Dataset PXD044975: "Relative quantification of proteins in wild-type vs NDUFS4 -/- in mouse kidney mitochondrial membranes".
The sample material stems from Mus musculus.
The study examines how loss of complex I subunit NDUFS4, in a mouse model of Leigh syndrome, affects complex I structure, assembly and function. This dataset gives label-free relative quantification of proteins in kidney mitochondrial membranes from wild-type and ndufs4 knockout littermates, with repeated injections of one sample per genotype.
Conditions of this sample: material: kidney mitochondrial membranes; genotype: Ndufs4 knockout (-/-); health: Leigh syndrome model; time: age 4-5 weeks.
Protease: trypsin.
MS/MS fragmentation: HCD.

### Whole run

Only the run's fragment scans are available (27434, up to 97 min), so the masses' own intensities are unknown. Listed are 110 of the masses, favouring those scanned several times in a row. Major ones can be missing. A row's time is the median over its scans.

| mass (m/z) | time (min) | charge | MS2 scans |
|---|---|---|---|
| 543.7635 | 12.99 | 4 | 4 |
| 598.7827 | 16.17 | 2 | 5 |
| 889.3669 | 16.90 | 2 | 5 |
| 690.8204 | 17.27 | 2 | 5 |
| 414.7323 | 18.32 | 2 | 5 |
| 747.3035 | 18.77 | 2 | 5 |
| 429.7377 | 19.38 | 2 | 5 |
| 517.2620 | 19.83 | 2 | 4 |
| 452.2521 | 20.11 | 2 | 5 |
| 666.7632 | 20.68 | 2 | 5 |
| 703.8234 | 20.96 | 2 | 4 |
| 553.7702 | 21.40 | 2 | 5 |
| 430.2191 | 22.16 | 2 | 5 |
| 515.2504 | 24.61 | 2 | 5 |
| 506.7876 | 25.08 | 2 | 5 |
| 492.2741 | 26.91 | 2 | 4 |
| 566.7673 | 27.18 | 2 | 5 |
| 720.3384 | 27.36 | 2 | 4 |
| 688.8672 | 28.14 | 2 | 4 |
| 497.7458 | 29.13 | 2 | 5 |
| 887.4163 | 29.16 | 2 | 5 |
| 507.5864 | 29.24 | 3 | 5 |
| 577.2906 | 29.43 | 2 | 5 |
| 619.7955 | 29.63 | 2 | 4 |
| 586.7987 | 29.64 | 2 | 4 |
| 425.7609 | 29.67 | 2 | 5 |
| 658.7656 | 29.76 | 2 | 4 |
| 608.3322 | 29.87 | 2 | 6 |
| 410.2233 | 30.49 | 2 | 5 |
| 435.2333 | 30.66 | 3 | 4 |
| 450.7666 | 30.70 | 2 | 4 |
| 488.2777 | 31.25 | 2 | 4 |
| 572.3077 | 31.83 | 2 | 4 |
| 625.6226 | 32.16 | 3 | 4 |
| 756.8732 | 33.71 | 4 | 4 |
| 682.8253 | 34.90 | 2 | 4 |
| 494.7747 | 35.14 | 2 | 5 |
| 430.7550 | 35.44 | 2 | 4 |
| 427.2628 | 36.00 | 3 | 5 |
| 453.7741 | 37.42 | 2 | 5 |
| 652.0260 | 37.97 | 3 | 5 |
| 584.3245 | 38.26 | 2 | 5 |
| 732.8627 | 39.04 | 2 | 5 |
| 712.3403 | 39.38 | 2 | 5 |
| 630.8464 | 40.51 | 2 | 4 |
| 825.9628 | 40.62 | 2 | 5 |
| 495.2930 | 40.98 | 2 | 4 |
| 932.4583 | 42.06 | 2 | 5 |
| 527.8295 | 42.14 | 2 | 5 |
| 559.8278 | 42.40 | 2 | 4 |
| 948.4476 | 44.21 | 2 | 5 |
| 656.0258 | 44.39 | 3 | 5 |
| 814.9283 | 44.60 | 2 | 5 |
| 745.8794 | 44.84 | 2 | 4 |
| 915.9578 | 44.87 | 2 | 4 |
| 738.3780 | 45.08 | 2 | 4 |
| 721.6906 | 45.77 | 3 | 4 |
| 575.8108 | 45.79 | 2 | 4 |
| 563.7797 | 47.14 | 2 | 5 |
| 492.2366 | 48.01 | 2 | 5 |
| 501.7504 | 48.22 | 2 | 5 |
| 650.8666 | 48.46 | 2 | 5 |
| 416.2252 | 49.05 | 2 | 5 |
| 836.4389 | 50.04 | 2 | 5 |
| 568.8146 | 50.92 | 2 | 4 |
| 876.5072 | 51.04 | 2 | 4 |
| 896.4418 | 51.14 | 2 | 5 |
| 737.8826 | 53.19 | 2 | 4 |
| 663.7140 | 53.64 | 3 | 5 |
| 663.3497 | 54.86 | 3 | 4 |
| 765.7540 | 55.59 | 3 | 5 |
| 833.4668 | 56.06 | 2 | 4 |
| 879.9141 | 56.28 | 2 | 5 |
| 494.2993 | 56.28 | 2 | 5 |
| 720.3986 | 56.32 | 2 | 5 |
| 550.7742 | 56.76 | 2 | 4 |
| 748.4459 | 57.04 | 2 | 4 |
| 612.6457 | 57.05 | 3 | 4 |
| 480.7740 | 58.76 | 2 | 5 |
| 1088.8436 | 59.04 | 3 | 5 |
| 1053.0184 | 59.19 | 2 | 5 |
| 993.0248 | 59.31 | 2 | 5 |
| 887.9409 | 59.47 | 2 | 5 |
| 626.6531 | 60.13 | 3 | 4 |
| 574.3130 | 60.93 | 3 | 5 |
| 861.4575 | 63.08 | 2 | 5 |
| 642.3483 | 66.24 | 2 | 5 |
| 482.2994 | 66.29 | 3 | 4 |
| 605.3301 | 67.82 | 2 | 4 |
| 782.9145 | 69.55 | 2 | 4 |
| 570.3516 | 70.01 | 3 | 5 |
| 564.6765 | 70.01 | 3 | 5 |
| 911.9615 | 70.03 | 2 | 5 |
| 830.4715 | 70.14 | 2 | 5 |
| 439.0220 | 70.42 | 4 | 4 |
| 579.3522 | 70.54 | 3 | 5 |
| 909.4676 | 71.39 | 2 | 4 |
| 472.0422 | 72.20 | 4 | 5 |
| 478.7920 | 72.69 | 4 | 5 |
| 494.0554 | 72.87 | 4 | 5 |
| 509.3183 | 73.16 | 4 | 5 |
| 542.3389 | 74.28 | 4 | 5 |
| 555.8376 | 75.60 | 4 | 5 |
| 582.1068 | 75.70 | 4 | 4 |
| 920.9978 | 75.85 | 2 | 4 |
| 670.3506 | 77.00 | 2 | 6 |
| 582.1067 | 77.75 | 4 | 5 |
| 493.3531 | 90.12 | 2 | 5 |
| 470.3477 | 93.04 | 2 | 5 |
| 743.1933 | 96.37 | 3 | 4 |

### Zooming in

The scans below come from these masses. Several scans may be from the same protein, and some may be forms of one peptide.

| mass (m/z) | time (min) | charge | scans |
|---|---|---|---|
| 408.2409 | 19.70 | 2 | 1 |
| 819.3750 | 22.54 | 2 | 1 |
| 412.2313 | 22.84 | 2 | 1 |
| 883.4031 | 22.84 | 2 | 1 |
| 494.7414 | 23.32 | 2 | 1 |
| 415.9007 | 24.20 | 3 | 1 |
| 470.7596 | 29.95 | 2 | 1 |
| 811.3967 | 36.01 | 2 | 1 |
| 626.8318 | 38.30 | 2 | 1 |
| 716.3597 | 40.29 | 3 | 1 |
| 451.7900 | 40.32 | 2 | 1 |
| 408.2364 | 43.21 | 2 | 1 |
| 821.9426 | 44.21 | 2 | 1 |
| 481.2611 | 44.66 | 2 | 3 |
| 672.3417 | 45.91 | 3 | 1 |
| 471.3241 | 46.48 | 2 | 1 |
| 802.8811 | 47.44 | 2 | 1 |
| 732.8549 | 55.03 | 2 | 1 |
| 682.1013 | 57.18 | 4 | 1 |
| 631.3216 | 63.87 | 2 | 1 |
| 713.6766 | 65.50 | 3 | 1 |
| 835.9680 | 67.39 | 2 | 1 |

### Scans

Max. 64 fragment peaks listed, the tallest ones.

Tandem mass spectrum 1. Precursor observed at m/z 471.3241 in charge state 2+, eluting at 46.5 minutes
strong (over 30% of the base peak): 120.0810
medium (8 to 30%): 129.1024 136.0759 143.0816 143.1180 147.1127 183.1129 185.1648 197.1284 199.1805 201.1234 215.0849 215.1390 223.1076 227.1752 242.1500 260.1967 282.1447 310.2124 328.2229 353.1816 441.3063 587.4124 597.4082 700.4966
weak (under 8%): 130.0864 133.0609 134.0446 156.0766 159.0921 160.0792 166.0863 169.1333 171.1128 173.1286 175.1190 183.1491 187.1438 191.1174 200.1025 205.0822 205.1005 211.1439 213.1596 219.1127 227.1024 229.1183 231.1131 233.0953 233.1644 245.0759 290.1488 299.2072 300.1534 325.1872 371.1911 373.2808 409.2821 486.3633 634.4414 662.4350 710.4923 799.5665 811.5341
Annotated peaks: {"129.1024": "y1-H2O", "130.0864": "y1-NH3", "143.0816": "b2", "147.1127": "y1", "242.1500": "b3", "260.1967": "y2", "373.2808": "y3", "486.3633": "y4", "587.4124": "y5", "700.4966": "y6", "799.5665": "y7"}
Candidate peptides:
1. AAVLTLLIK (99%)

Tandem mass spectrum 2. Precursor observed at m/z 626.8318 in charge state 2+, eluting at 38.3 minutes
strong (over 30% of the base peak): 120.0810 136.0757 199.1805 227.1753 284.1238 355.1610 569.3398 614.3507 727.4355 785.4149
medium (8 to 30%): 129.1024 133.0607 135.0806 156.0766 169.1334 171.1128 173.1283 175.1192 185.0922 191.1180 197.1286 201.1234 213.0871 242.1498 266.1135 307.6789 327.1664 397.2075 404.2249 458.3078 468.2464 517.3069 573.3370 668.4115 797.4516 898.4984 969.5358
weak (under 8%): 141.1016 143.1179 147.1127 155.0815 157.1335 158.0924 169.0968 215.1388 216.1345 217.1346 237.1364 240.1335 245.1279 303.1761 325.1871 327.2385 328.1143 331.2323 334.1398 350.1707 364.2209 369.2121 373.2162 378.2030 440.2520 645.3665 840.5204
Annotated peaks: {"158.0924": "y1-NH3", "175.1192": "y1", "185.0922": "a2", "213.0871": "b2", "240.1335": "int PAA", "266.1135": "b3-H2O", "284.1238": "b3", "327.1664": "a4", "328.1143": "int PDD", "355.1610": "b4", "397.2075": "int ALPD", "440.2520": "a5", "458.3078": "y4", "468.2464": "b5", "573.3370": "y5", "785.4149": "y7", "898.4984": "y8", "969.5358": "y9"}
Candidate peptides:
1. DPAALPDDVALR (99%)

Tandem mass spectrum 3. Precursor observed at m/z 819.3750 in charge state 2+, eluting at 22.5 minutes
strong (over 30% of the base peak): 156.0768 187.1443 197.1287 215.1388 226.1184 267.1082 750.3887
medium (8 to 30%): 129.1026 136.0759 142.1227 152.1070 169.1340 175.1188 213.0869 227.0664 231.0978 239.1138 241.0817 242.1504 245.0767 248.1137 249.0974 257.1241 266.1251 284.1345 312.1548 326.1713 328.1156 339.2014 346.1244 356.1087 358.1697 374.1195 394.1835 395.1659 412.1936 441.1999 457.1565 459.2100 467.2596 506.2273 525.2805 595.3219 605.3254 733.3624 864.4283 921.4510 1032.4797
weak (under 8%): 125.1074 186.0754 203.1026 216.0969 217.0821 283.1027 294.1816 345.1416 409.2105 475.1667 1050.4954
Annotated peaks: {"156.0768": "y1", "187.1443": "a2", "197.1287": "b2-H2O", "203.1026": "int TE-CO", "213.0869": "int TE-H2O", "215.1388": "b2", "217.0821": "int ED-CO", "226.1184": "int PQ", "227.0664": "int ED-H2O", "231.0978": "int TE", "242.1504": "int QL", "245.0767": "int ED", "257.1241": "int QQ", "266.1251": "y2-H2O", "267.1082": "y2-NH3", "284.1345": "y2", "326.1713": "b3-H2O", "328.1156": "int TED-H2O", "339.2014": "int PQL", "346.1244": "int TED", "356.1087": "int EDE-H2O", "374.1195": "int EDE", "394.1835": "y3-H2O", "395.1659": "y3-NH3", "412.1936": "y3", "441.1999": "b4-H2O", "459.2100": "b4", "467.2596": "int PQLQ", "475.1667": "int TEDE", "525.2805": "y4", "595.3219": "int PQLQQ", "733.3624": "y6-NH3", "750.3887": "y6", "864.4283": "y7", "921.4510": "y8", "1032.4797": "y9-H2O", "1050.4954": "y9"}
Candidate peptides:
1. LTEDEEGNPQLQQH (99%)

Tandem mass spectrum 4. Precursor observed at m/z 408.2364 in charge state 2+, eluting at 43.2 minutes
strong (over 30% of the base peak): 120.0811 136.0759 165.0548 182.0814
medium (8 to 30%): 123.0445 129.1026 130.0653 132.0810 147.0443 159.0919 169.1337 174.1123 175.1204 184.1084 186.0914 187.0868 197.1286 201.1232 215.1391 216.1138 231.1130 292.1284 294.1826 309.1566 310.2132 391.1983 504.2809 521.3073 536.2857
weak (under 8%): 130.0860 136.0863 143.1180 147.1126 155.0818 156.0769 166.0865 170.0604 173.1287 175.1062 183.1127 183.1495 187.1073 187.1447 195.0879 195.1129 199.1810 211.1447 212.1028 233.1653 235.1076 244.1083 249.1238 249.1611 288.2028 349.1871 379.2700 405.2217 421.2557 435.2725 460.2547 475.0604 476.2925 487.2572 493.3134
Annotated peaks: {"136.0759": "Y immonium", "182.0814": "y1", "184.1084": "a2", "212.1028": "b2", "292.1284": "b3-NH3", "294.1826": "int PPV", "309.1566": "b3", "310.2132": "int PVI", "391.1983": "b4-NH3", "493.3134": "a5", "504.2809": "b5-NH3", "521.3073": "b5"}
Candidate peptides:
1. NPPVILY (90%)

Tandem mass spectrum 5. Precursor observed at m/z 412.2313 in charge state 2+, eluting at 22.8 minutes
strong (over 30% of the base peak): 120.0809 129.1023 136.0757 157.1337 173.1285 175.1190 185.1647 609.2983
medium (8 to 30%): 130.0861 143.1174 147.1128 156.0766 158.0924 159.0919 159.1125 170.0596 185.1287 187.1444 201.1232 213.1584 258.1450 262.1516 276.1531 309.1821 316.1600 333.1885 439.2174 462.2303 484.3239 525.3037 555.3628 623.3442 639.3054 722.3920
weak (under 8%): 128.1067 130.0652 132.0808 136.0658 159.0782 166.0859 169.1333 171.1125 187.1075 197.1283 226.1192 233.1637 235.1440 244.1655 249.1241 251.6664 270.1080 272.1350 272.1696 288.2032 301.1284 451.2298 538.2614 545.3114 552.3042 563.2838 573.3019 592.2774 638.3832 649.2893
Annotated peaks: {"129.1023": "y1-H2O", "130.0861": "y1-NH3", "136.0757": "Y immonium", "147.1128": "y1", "173.1285": "a2", "201.1232": "b2", "244.1655": "a3", "258.1450": "y2-H2O", "276.1531": "y2", "439.2174": "y3", "552.3042": "y4", "623.3442": "y5"}
Candidate peptides:
1. SLALYEK (98%)

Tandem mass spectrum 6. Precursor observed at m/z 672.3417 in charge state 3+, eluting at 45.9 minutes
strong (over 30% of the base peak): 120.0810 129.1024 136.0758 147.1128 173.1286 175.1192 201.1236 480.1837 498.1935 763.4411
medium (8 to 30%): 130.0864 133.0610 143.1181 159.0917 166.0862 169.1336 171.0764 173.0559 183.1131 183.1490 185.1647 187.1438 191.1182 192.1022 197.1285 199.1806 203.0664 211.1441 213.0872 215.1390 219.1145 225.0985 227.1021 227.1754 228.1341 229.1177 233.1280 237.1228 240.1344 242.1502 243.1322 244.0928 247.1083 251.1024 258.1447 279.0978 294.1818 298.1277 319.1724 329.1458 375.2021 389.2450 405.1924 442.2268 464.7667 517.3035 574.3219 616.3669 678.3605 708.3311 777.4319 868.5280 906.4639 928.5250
Annotated peaks: {"120.0810": "F immonium", "129.1024": "y1-H2O", "130.0864": "y1-NH3", "147.1128": "y1", "225.0985": "b2", "258.1447": "y2-H2O", "298.1277": "b6++", "375.2021": "int FVQ", "389.2450": "y3", "405.1924": "b8++", "480.1837": "b5-H2O", "498.1935": "b5", "517.3035": "y4", "616.3669": "y5", "708.3311": "b7", "763.4411": "y6"}
Candidate peptides:
1. HSDGTPLTSDQIFVQLEK (99%)

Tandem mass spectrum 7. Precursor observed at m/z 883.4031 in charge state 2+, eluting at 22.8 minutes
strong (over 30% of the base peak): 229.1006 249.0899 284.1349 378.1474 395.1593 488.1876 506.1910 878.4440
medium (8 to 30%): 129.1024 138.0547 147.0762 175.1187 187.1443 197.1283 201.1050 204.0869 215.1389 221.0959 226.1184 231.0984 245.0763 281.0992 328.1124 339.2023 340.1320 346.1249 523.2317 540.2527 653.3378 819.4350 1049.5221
Compared with scan 3, the neutral mass is about 128.06 Da heavier. The peaks in common include scan 3's b2. Shifted by that mass: that scan's y1 to 284.1349 (y2 here), y3 to 540.2527 (y4 here), y4 to 653.3378 (y5 here), y6 to 878.4440 (y7 here).
Annotated peaks: {"147.0762": "y1", "187.1443": "a2", "197.1283": "b2-H2O", "215.1389": "b2", "284.1349": "y2", "328.1124": "int TED-H2O", "339.2023": "int PQL", "346.1249": "int TED", "540.2527": "y4", "653.3378": "y5", "878.4440": "y7"}
Candidate peptides:
1. LTEDEEGNPQLQQHQ (99%)

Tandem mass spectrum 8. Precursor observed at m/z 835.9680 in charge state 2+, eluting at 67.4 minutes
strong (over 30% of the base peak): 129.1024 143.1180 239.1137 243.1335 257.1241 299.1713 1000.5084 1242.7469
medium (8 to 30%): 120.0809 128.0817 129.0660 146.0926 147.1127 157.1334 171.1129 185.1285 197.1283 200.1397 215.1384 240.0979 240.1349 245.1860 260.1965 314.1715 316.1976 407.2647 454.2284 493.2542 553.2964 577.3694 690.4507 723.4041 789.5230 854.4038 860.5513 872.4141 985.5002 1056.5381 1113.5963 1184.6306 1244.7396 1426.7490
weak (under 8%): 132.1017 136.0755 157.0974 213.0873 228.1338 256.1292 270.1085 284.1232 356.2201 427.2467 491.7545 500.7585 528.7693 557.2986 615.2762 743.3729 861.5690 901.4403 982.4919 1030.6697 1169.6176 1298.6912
Annotated peaks: {"120.0809": "F immonium", "132.1017": "y1", "245.1860": "y2", "356.2201": "y3-H2O", "491.7545": "b10-H2O++", "500.7585": "b10++", "557.2986": "b11++", "743.3729": "b7", "901.4403": "b9", "982.4919": "b10-H2O", "1000.5084": "b10", "1113.5963": "b11", "1184.6306": "b12", "1426.7490": "b14"}
Candidate peptides:
1. KPPTFGDASVIALELL (85%)

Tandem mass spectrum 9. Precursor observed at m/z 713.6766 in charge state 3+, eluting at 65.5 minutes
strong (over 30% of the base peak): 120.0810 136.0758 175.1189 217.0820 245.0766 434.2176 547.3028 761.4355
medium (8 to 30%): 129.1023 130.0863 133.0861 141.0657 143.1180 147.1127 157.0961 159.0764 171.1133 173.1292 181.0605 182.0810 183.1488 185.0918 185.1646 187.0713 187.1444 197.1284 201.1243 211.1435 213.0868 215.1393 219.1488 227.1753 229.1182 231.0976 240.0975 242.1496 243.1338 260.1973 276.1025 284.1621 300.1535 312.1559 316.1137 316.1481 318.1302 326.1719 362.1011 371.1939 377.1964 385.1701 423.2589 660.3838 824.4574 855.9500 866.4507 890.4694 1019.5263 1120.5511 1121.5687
Annotated peaks: {"143.1180": "int LG-CO", "171.1133": "int LG", "173.1292": "int SL-CO", "175.1189": "y1", "187.1444": "int IT-CO", "197.1284": "int IT-H2O", "201.1243": "int SL", "213.0868": "int TE-H2O", "215.1393": "int IT", "217.0820": "a2", "227.1753": "int IL", "229.1182": "int LD", "231.0976": "int TE", "242.1496": "int LGA", "245.0766": "b2", "316.1137": "b3", "316.1481": "int SLD", "377.1964": "y3", "434.2176": "y4", "547.3028": "y5", "660.3838": "y6", "761.4355": "y7", "890.4694": "y8", "1019.5263": "y9", "1120.5511": "y10"}
Candidate peptides:
1. DEATSSLDSITEETILGAMR (99%)

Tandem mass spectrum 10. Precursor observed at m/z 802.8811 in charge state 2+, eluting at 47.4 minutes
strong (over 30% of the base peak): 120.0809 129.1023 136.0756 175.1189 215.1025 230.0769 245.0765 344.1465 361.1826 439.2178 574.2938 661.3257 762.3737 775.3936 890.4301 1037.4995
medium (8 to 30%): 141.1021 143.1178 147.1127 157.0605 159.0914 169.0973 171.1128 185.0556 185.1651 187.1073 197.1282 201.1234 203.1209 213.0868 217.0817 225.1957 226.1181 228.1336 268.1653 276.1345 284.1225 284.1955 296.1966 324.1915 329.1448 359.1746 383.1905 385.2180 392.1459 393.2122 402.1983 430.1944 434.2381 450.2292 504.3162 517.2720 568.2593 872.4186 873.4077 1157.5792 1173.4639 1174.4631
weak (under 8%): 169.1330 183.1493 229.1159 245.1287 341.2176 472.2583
Annotated peaks: {"120.0809": "F immonium", "175.1189": "y1", "197.1282": "a2", "296.1966": "a3", "324.1915": "b3", "344.1465": "int VDE", "361.1826": "y3", "392.1459": "int DEF", "439.2178": "b4", "517.2720": "y5", "568.2593": "b5", "574.2938": "y6", "661.3257": "y7", "762.3737": "y8", "872.4186": "y9-H2O", "873.4077": "y9-NH3", "890.4301": "y9", "1037.4995": "y10"}
Candidate peptides:
1. [Gln->pyro-Glu]-QLVDEFQTSGGVGER (99%)

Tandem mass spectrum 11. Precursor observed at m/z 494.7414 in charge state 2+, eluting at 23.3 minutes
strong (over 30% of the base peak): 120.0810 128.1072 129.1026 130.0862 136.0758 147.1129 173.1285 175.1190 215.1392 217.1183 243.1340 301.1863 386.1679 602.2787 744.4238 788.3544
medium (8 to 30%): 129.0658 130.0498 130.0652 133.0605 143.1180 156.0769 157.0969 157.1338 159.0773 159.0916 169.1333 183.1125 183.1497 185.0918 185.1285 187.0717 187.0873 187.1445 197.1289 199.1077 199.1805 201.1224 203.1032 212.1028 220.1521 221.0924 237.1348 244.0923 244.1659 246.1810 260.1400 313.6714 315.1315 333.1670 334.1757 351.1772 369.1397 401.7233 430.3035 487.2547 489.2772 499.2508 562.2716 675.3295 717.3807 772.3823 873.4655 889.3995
Annotated peaks: {"129.1026": "y1-H2O", "130.0862": "y1-NH3", "147.1129": "y1", "159.0916": "W immonium", "173.1285": "a2", "183.1125": "b2-H2O", "201.1224": "b2", "244.0923": "int GEG", "244.1659": "y2", "301.1863": "y3", "386.1679": "y7-NH3++", "487.2547": "y5", "602.2787": "y6", "788.3544": "y7", "889.3995": "y8"}
Candidate peptides:
1. VTWDGEGPK (99%)

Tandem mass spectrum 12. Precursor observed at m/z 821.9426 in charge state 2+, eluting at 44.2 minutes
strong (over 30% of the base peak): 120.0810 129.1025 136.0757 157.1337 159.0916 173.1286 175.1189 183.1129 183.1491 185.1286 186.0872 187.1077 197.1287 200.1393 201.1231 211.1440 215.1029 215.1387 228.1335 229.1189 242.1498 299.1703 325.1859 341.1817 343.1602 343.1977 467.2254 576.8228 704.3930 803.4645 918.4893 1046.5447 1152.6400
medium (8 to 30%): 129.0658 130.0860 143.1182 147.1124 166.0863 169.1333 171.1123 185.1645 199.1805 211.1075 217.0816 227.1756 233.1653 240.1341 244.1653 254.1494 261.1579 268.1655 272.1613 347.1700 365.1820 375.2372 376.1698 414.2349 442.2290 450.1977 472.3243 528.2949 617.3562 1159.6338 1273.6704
Annotated peaks: {"157.1337": "a2", "175.1189": "y1", "185.1286": "b2", "242.1498": "b3", "343.1602": "int QDV", "375.2372": "y3", "467.2254": "b5-NH3", "617.3562": "y5", "704.3930": "y6", "803.4645": "y7", "918.4893": "y8", "1046.5447": "y9", "1159.6338": "y10", "1273.6704": "y11"}
Candidate peptides:
1. LAGQNLQDVSLESLR (99%)

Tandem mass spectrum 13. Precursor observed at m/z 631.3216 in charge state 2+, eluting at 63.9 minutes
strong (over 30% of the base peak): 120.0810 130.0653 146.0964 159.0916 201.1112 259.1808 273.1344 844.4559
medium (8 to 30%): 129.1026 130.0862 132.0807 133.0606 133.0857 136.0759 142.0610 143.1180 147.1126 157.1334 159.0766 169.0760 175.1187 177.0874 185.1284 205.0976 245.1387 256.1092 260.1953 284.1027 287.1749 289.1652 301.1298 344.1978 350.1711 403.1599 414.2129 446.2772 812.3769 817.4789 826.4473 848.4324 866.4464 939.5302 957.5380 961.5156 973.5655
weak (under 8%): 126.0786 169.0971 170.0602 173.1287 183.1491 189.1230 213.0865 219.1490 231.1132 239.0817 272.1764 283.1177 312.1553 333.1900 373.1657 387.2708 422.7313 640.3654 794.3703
Annotated peaks: {"129.1026": "y1-H2O", "130.0862": "y1-NH3", "147.1126": "y1", "159.0916": "W immonium", "260.1953": "y2", "273.1344": "a2", "283.1177": "b2-H2O", "284.1027": "b2-NH3", "301.1298": "b2", "403.1599": "int SEW", "414.2129": "b3", "446.2772": "y3", "848.4324": "y6", "961.5156": "y7"}
Candidate peptides:
1. NWLSEWWLK (99%)

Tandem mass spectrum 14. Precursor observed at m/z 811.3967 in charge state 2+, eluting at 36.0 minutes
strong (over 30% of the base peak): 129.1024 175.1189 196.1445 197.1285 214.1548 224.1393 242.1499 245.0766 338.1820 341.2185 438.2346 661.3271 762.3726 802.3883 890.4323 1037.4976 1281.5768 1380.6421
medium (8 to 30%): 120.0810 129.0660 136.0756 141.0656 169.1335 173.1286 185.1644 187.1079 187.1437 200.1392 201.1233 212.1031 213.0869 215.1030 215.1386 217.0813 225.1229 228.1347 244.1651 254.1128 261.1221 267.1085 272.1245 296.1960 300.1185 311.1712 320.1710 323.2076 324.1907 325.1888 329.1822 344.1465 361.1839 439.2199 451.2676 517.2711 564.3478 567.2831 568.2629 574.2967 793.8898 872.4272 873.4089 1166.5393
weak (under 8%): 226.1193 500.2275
Relative to scan 10, the neutral mass is about 17.03 Da heavier. Shared peaks include scan 10's y1, y3, y5, y6, y7, y8, y9 and y10. Moved by the same mass: scan 10's b3 to 341.2185.
Annotated peaks: {"120.0810": "F immonium", "175.1189": "y1", "187.1079": "int VD-CO", "214.1548": "a2", "215.1030": "int VD", "217.0813": "int DE-CO", "224.1393": "b2-H2O", "225.1229": "b2-NH3", "242.1499": "b2", "245.0766": "int DE", "323.2076": "b3-H2O", "324.1907": "b3-NH3", "341.2185": "b3", "344.1465": "int VDE", "361.1839": "y3", "438.2346": "b4-H2O", "439.2199": "b4-NH3", "517.2711": "y5", "567.2831": "b5-H2O", "568.2629": "b5-NH3", "574.2967": "y6", "661.3271": "y7", "762.3726": "y8", "802.3883": "parent-H2O++", "872.4272": "y9-H2O", "873.4089": "y9-NH3", "890.4323": "y9", "1037.4976": "y10", "1166.5393": "y11", "1281.5768": "y12", "1380.6421": "y13"}
Candidate peptides:
1. QLVDEFQTSGGVGER (99%)

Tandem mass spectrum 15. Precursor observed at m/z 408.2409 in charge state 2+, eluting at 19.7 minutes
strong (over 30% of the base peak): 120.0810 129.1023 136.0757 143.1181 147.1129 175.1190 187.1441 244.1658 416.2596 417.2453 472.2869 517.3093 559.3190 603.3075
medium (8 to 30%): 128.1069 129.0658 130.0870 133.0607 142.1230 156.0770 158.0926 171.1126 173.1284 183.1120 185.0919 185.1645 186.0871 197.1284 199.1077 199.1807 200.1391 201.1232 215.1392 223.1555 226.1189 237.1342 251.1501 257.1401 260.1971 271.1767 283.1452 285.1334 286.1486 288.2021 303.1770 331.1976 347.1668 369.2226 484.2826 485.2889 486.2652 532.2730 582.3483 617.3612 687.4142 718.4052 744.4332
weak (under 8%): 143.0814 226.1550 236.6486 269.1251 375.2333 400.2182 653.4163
Annotated peaks: {"129.0658": "b2", "158.0926": "a3", "175.1190": "y1", "186.0871": "b3", "286.1486": "y3-NH3", "303.1770": "y3", "400.2182": "b5", "416.2596": "y4", "517.3093": "y5", "687.4142": "y7", "744.4332": "y8"}
Candidate peptides:
1. AGGLTLGAR (99%)

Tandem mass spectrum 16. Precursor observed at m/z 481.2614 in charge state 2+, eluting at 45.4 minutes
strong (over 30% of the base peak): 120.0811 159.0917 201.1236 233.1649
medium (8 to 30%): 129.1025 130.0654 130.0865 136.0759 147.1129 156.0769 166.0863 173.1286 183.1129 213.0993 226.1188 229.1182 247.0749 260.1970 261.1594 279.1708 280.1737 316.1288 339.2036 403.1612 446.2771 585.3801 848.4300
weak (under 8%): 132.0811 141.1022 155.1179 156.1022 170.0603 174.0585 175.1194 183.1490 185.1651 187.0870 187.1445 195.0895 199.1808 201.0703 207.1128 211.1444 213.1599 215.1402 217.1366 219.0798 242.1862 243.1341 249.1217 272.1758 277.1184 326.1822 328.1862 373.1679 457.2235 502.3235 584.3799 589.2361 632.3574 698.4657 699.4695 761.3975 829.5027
Against scan 13, the neutral mass is about 300.12 Da lighter. Recurring here: that scan's y1, y2, y3 and y6.
Annotated peaks: {"129.1025": "y1-H2O", "130.0865": "y1-NH3", "147.1129": "y1", "159.0917": "W immonium", "173.1286": "a2", "183.1129": "b2-H2O", "201.1236": "b2", "242.1862": "y2-H2O", "260.1970": "y2", "403.1612": "int SEW", "446.2771": "y3", "632.3574": "y4", "761.3975": "y5", "848.4300": "y6"}
Candidate peptides:
1. LSEWWLK (99%)

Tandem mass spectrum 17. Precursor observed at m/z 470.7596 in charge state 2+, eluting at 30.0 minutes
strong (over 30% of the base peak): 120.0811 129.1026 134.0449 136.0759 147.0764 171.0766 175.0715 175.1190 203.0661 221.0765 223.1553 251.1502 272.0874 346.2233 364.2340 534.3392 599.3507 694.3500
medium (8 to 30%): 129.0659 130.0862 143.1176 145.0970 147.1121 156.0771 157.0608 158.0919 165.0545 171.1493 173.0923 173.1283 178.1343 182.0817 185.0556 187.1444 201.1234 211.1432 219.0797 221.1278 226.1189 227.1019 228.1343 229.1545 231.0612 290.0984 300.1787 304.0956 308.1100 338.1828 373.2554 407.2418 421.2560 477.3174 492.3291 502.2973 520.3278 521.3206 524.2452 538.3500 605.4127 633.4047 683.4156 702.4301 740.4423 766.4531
Annotated peaks: {"134.0449": "y1", "203.0661": "y2-H2O", "221.0765": "y2", "223.1553": "a2", "251.1502": "b2", "290.0984": "y3-H2O", "308.1100": "y3", "346.2233": "b3-H2O", "364.2340": "b3", "477.3174": "b4", "534.3392": "b5", "605.4127": "a6", "633.4047": "b6", "702.4301": "b7-H2O"}
Candidate peptides:
1. HLIIGVSSD (99%)

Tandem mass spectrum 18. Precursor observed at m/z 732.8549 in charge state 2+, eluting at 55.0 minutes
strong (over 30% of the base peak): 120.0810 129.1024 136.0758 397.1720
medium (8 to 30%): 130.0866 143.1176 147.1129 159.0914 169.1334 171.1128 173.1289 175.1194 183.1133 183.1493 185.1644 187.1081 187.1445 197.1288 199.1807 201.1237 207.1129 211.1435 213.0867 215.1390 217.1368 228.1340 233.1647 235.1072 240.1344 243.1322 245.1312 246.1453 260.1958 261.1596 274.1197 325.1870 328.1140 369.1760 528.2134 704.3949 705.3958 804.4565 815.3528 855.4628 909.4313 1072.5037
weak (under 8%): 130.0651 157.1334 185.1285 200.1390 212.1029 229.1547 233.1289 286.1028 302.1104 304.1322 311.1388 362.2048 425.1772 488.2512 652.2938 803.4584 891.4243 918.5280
Annotated peaks: {"120.0810": "F immonium", "136.0758": "Y immonium", "228.1340": "y3-H2O", "240.1344": "b2-H2O", "246.1453": "y3", "325.1870": "int PLN", "328.1140": "int PDD", "488.2512": "int PLNY", "652.2938": "int PDDPLN", "891.4243": "b8-H2O", "909.4313": "b8", "1072.5037": "b9"}
Candidate peptides:
1. EKPDDPLNYFIGG (65%)

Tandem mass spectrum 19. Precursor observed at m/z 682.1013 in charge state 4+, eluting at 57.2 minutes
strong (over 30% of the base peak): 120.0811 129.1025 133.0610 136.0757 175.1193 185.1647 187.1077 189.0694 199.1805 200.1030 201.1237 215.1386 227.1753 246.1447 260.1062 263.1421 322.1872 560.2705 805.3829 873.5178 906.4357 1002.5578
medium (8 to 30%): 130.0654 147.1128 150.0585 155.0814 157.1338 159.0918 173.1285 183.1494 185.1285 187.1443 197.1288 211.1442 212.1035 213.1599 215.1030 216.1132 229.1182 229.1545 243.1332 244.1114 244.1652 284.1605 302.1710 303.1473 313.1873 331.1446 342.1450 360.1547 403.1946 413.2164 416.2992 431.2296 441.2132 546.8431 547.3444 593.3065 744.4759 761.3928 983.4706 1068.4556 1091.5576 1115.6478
Annotated peaks: {"175.1193": "y1", "189.0694": "b2", "200.1030": "int GAA", "260.1062": "b3", "303.1473": "a4", "313.1873": "int GAAL", "331.1446": "b4", "416.2992": "y3", "744.4759": "y6", "761.3928": "y20+++", "873.5178": "y7", "1002.5578": "y8", "1115.6478": "y9"}
Candidate peptides:
1. MGAALTGAESHELQDVLEETNILKR (90%)

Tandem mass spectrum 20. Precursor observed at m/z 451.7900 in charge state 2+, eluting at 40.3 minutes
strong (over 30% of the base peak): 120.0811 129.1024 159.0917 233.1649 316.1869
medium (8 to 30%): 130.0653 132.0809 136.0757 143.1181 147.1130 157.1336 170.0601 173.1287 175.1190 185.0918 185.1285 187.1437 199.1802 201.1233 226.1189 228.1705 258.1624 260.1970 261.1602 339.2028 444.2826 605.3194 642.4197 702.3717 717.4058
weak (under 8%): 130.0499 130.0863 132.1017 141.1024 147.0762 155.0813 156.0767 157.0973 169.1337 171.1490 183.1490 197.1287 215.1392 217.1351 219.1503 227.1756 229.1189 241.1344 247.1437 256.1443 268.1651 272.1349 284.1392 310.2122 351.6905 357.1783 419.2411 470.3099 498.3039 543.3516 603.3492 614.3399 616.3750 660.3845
Annotated peaks: {"120.0811": "F immonium", "132.1017": "y1", "201.1233": "y2-H2O", "233.1649": "a2", "261.1602": "b2", "316.1869": "y3", "444.2826": "y4", "543.3516": "y5", "642.4197": "y6"}
Candidate peptides:
1. LFVVKPSL (99%)

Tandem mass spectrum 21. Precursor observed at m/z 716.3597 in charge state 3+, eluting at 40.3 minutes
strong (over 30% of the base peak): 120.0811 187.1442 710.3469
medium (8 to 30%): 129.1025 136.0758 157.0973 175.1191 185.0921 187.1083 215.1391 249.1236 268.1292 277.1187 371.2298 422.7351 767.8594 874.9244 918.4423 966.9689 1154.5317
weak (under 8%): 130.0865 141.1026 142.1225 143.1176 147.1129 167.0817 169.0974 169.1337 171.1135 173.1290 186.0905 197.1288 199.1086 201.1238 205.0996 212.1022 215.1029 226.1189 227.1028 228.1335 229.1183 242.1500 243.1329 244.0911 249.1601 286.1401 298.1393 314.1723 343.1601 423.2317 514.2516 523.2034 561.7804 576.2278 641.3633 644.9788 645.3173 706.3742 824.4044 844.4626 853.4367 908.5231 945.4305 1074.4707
Annotated peaks: {"136.0758": "Y immonium", "141.1026": "int PA-CO", "157.0973": "int PS-CO", "167.0817": "int PS-H2O", "169.0974": "int PA", "175.1191": "y1", "185.0921": "int PS", "187.1083": "int VS", "187.1442": "a2", "197.1288": "b2-H2O", "199.1086": "int PE-CO", "201.1238": "int LD-CO", "215.1029": "int DV", "215.1391": "b2", "227.1028": "int PE", "229.1183": "int LD", "268.1292": "int PST-H2O", "286.1401": "int PST", "298.1393": "int PAE", "422.7351": "y7++", "514.2516": "int PSTLD", "561.7804": "y9++", "576.2278": "int PAEYD", "644.9788": "y17+++", "645.3173": "y17+++ isotope", "710.3469": "y12++", "767.8594": "y13++", "824.4044": "y14++", "844.4626": "y7", "874.9244": "y15++", "918.4423": "y16++", "966.9689": "y17++"}
Candidate peptides:
1. TLPSTLDPAEYDVSPETRR (99%)

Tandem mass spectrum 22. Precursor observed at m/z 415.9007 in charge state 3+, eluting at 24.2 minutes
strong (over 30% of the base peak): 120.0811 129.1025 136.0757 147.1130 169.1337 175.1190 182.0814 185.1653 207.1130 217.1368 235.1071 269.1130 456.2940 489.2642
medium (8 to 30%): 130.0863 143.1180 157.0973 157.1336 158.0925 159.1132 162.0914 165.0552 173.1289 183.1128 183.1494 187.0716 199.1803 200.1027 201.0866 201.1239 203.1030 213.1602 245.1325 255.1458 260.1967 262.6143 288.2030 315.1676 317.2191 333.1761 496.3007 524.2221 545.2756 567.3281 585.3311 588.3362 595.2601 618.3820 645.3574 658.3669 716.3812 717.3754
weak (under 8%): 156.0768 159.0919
Annotated peaks: {"129.1025": "y1-H2O", "130.0863": "y1-NH3", "147.1130": "y1", "245.1325": "y5++", "315.1676": "b3", "333.1761": "y3", "489.2642": "y5", "545.2756": "b5", "588.3362": "y6", "658.3669": "b6"}
Candidate peptides:
1. GKEVMIVGVGEK (90%)

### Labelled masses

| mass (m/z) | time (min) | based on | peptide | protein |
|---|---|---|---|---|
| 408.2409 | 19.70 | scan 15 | AGGLTLGAR | Ndufa11 |
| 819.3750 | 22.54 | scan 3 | LTEDEEGNPQLQQH | Pdhx |
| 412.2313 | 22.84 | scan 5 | SLALYEK | Atp5f1c |
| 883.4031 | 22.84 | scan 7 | LTEDEEGNPQLQQHQ | Pdhx |
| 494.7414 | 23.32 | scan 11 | VTWDGEGPK | Pdhx |
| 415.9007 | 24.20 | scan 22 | GKEVMIVGVGEK | Atp5f1c |
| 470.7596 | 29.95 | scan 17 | HLIIGVSSD | Atp5f1c |
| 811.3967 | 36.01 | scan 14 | QLVDEFQTSGGVGER | Crat |
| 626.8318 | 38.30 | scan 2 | DPAALPDDVALR | Nudt19 |
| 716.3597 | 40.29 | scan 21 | TLPSTLDPAEYDVSPETRR | Ndufb4 |
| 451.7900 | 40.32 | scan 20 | LFVVKPSL | Ndufb5 |
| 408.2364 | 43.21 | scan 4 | NPPVILY | Abcb7 |
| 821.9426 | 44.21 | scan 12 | LAGQNLQDVSLESLR | Abcb7 |
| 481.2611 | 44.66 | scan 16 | LSEWWLK | Crat (or a close relative) |
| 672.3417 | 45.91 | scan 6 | HSDGTPLTSDQIFVQLEK | Crat |
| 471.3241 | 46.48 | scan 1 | AAVLTLLIK | Lonp1 |
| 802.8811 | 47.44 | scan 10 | [Gln->pyro-Glu]-QLVDEFQTSGGVGER | Crat |
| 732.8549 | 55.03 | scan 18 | EKPDDPLNYFIGG (uncertain) | Ndufa11, if the peptide is right |
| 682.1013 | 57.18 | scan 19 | MGAALTGAESHELQDVLEETNILKR | Lonp1 |
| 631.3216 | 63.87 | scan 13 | NWLSEWWLK | Crat |
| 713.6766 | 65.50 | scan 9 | DEATSSLDSITEETILGAMR | Abcb7 |
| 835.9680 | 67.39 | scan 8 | KPPTFGDASVIALELL | Atp5f1c |

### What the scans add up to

- Scans 1 and 19: 2 peptides of Lon protease homolog, mitochondrial (Lonp1, Q8CGK3). These scans cover residues 323-347 and 682-690 of its 949 residues.
- Scans 3, 7 and 11: 3 peptides of Pyruvate dehydrogenase protein X component, mitochondrial (Pdhx, Q8BKZ9). These scans cover residues 348-356 and 451-465 of its 501 residues.
- Scans 4, 9 and 12: 3 peptides of Iron-sulfur clusters transporter ABCB7, mitochondrial (Abcb7, Q61102). These scans cover residues 531-545 and 626-652 of its 752 residues.
- Scans 5, 8, 17 and 22: 4 peptides of ATP synthase F(1) complex subunit gamma, mitochondrial (Atp5f1c, Q91VR2). These scans cover residues 73-79, 91-99, 125-136 and 159-174 of its 298 residues.
- Scans 6, 10, 13, 14 and 16: 4 peptides of Carnitine O-acetyltransferase (Crat, P47934). These scans cover residues 68-82, 96-104 and 218-235 of its 626 residues. 1 of the peptides could also come from a close relative.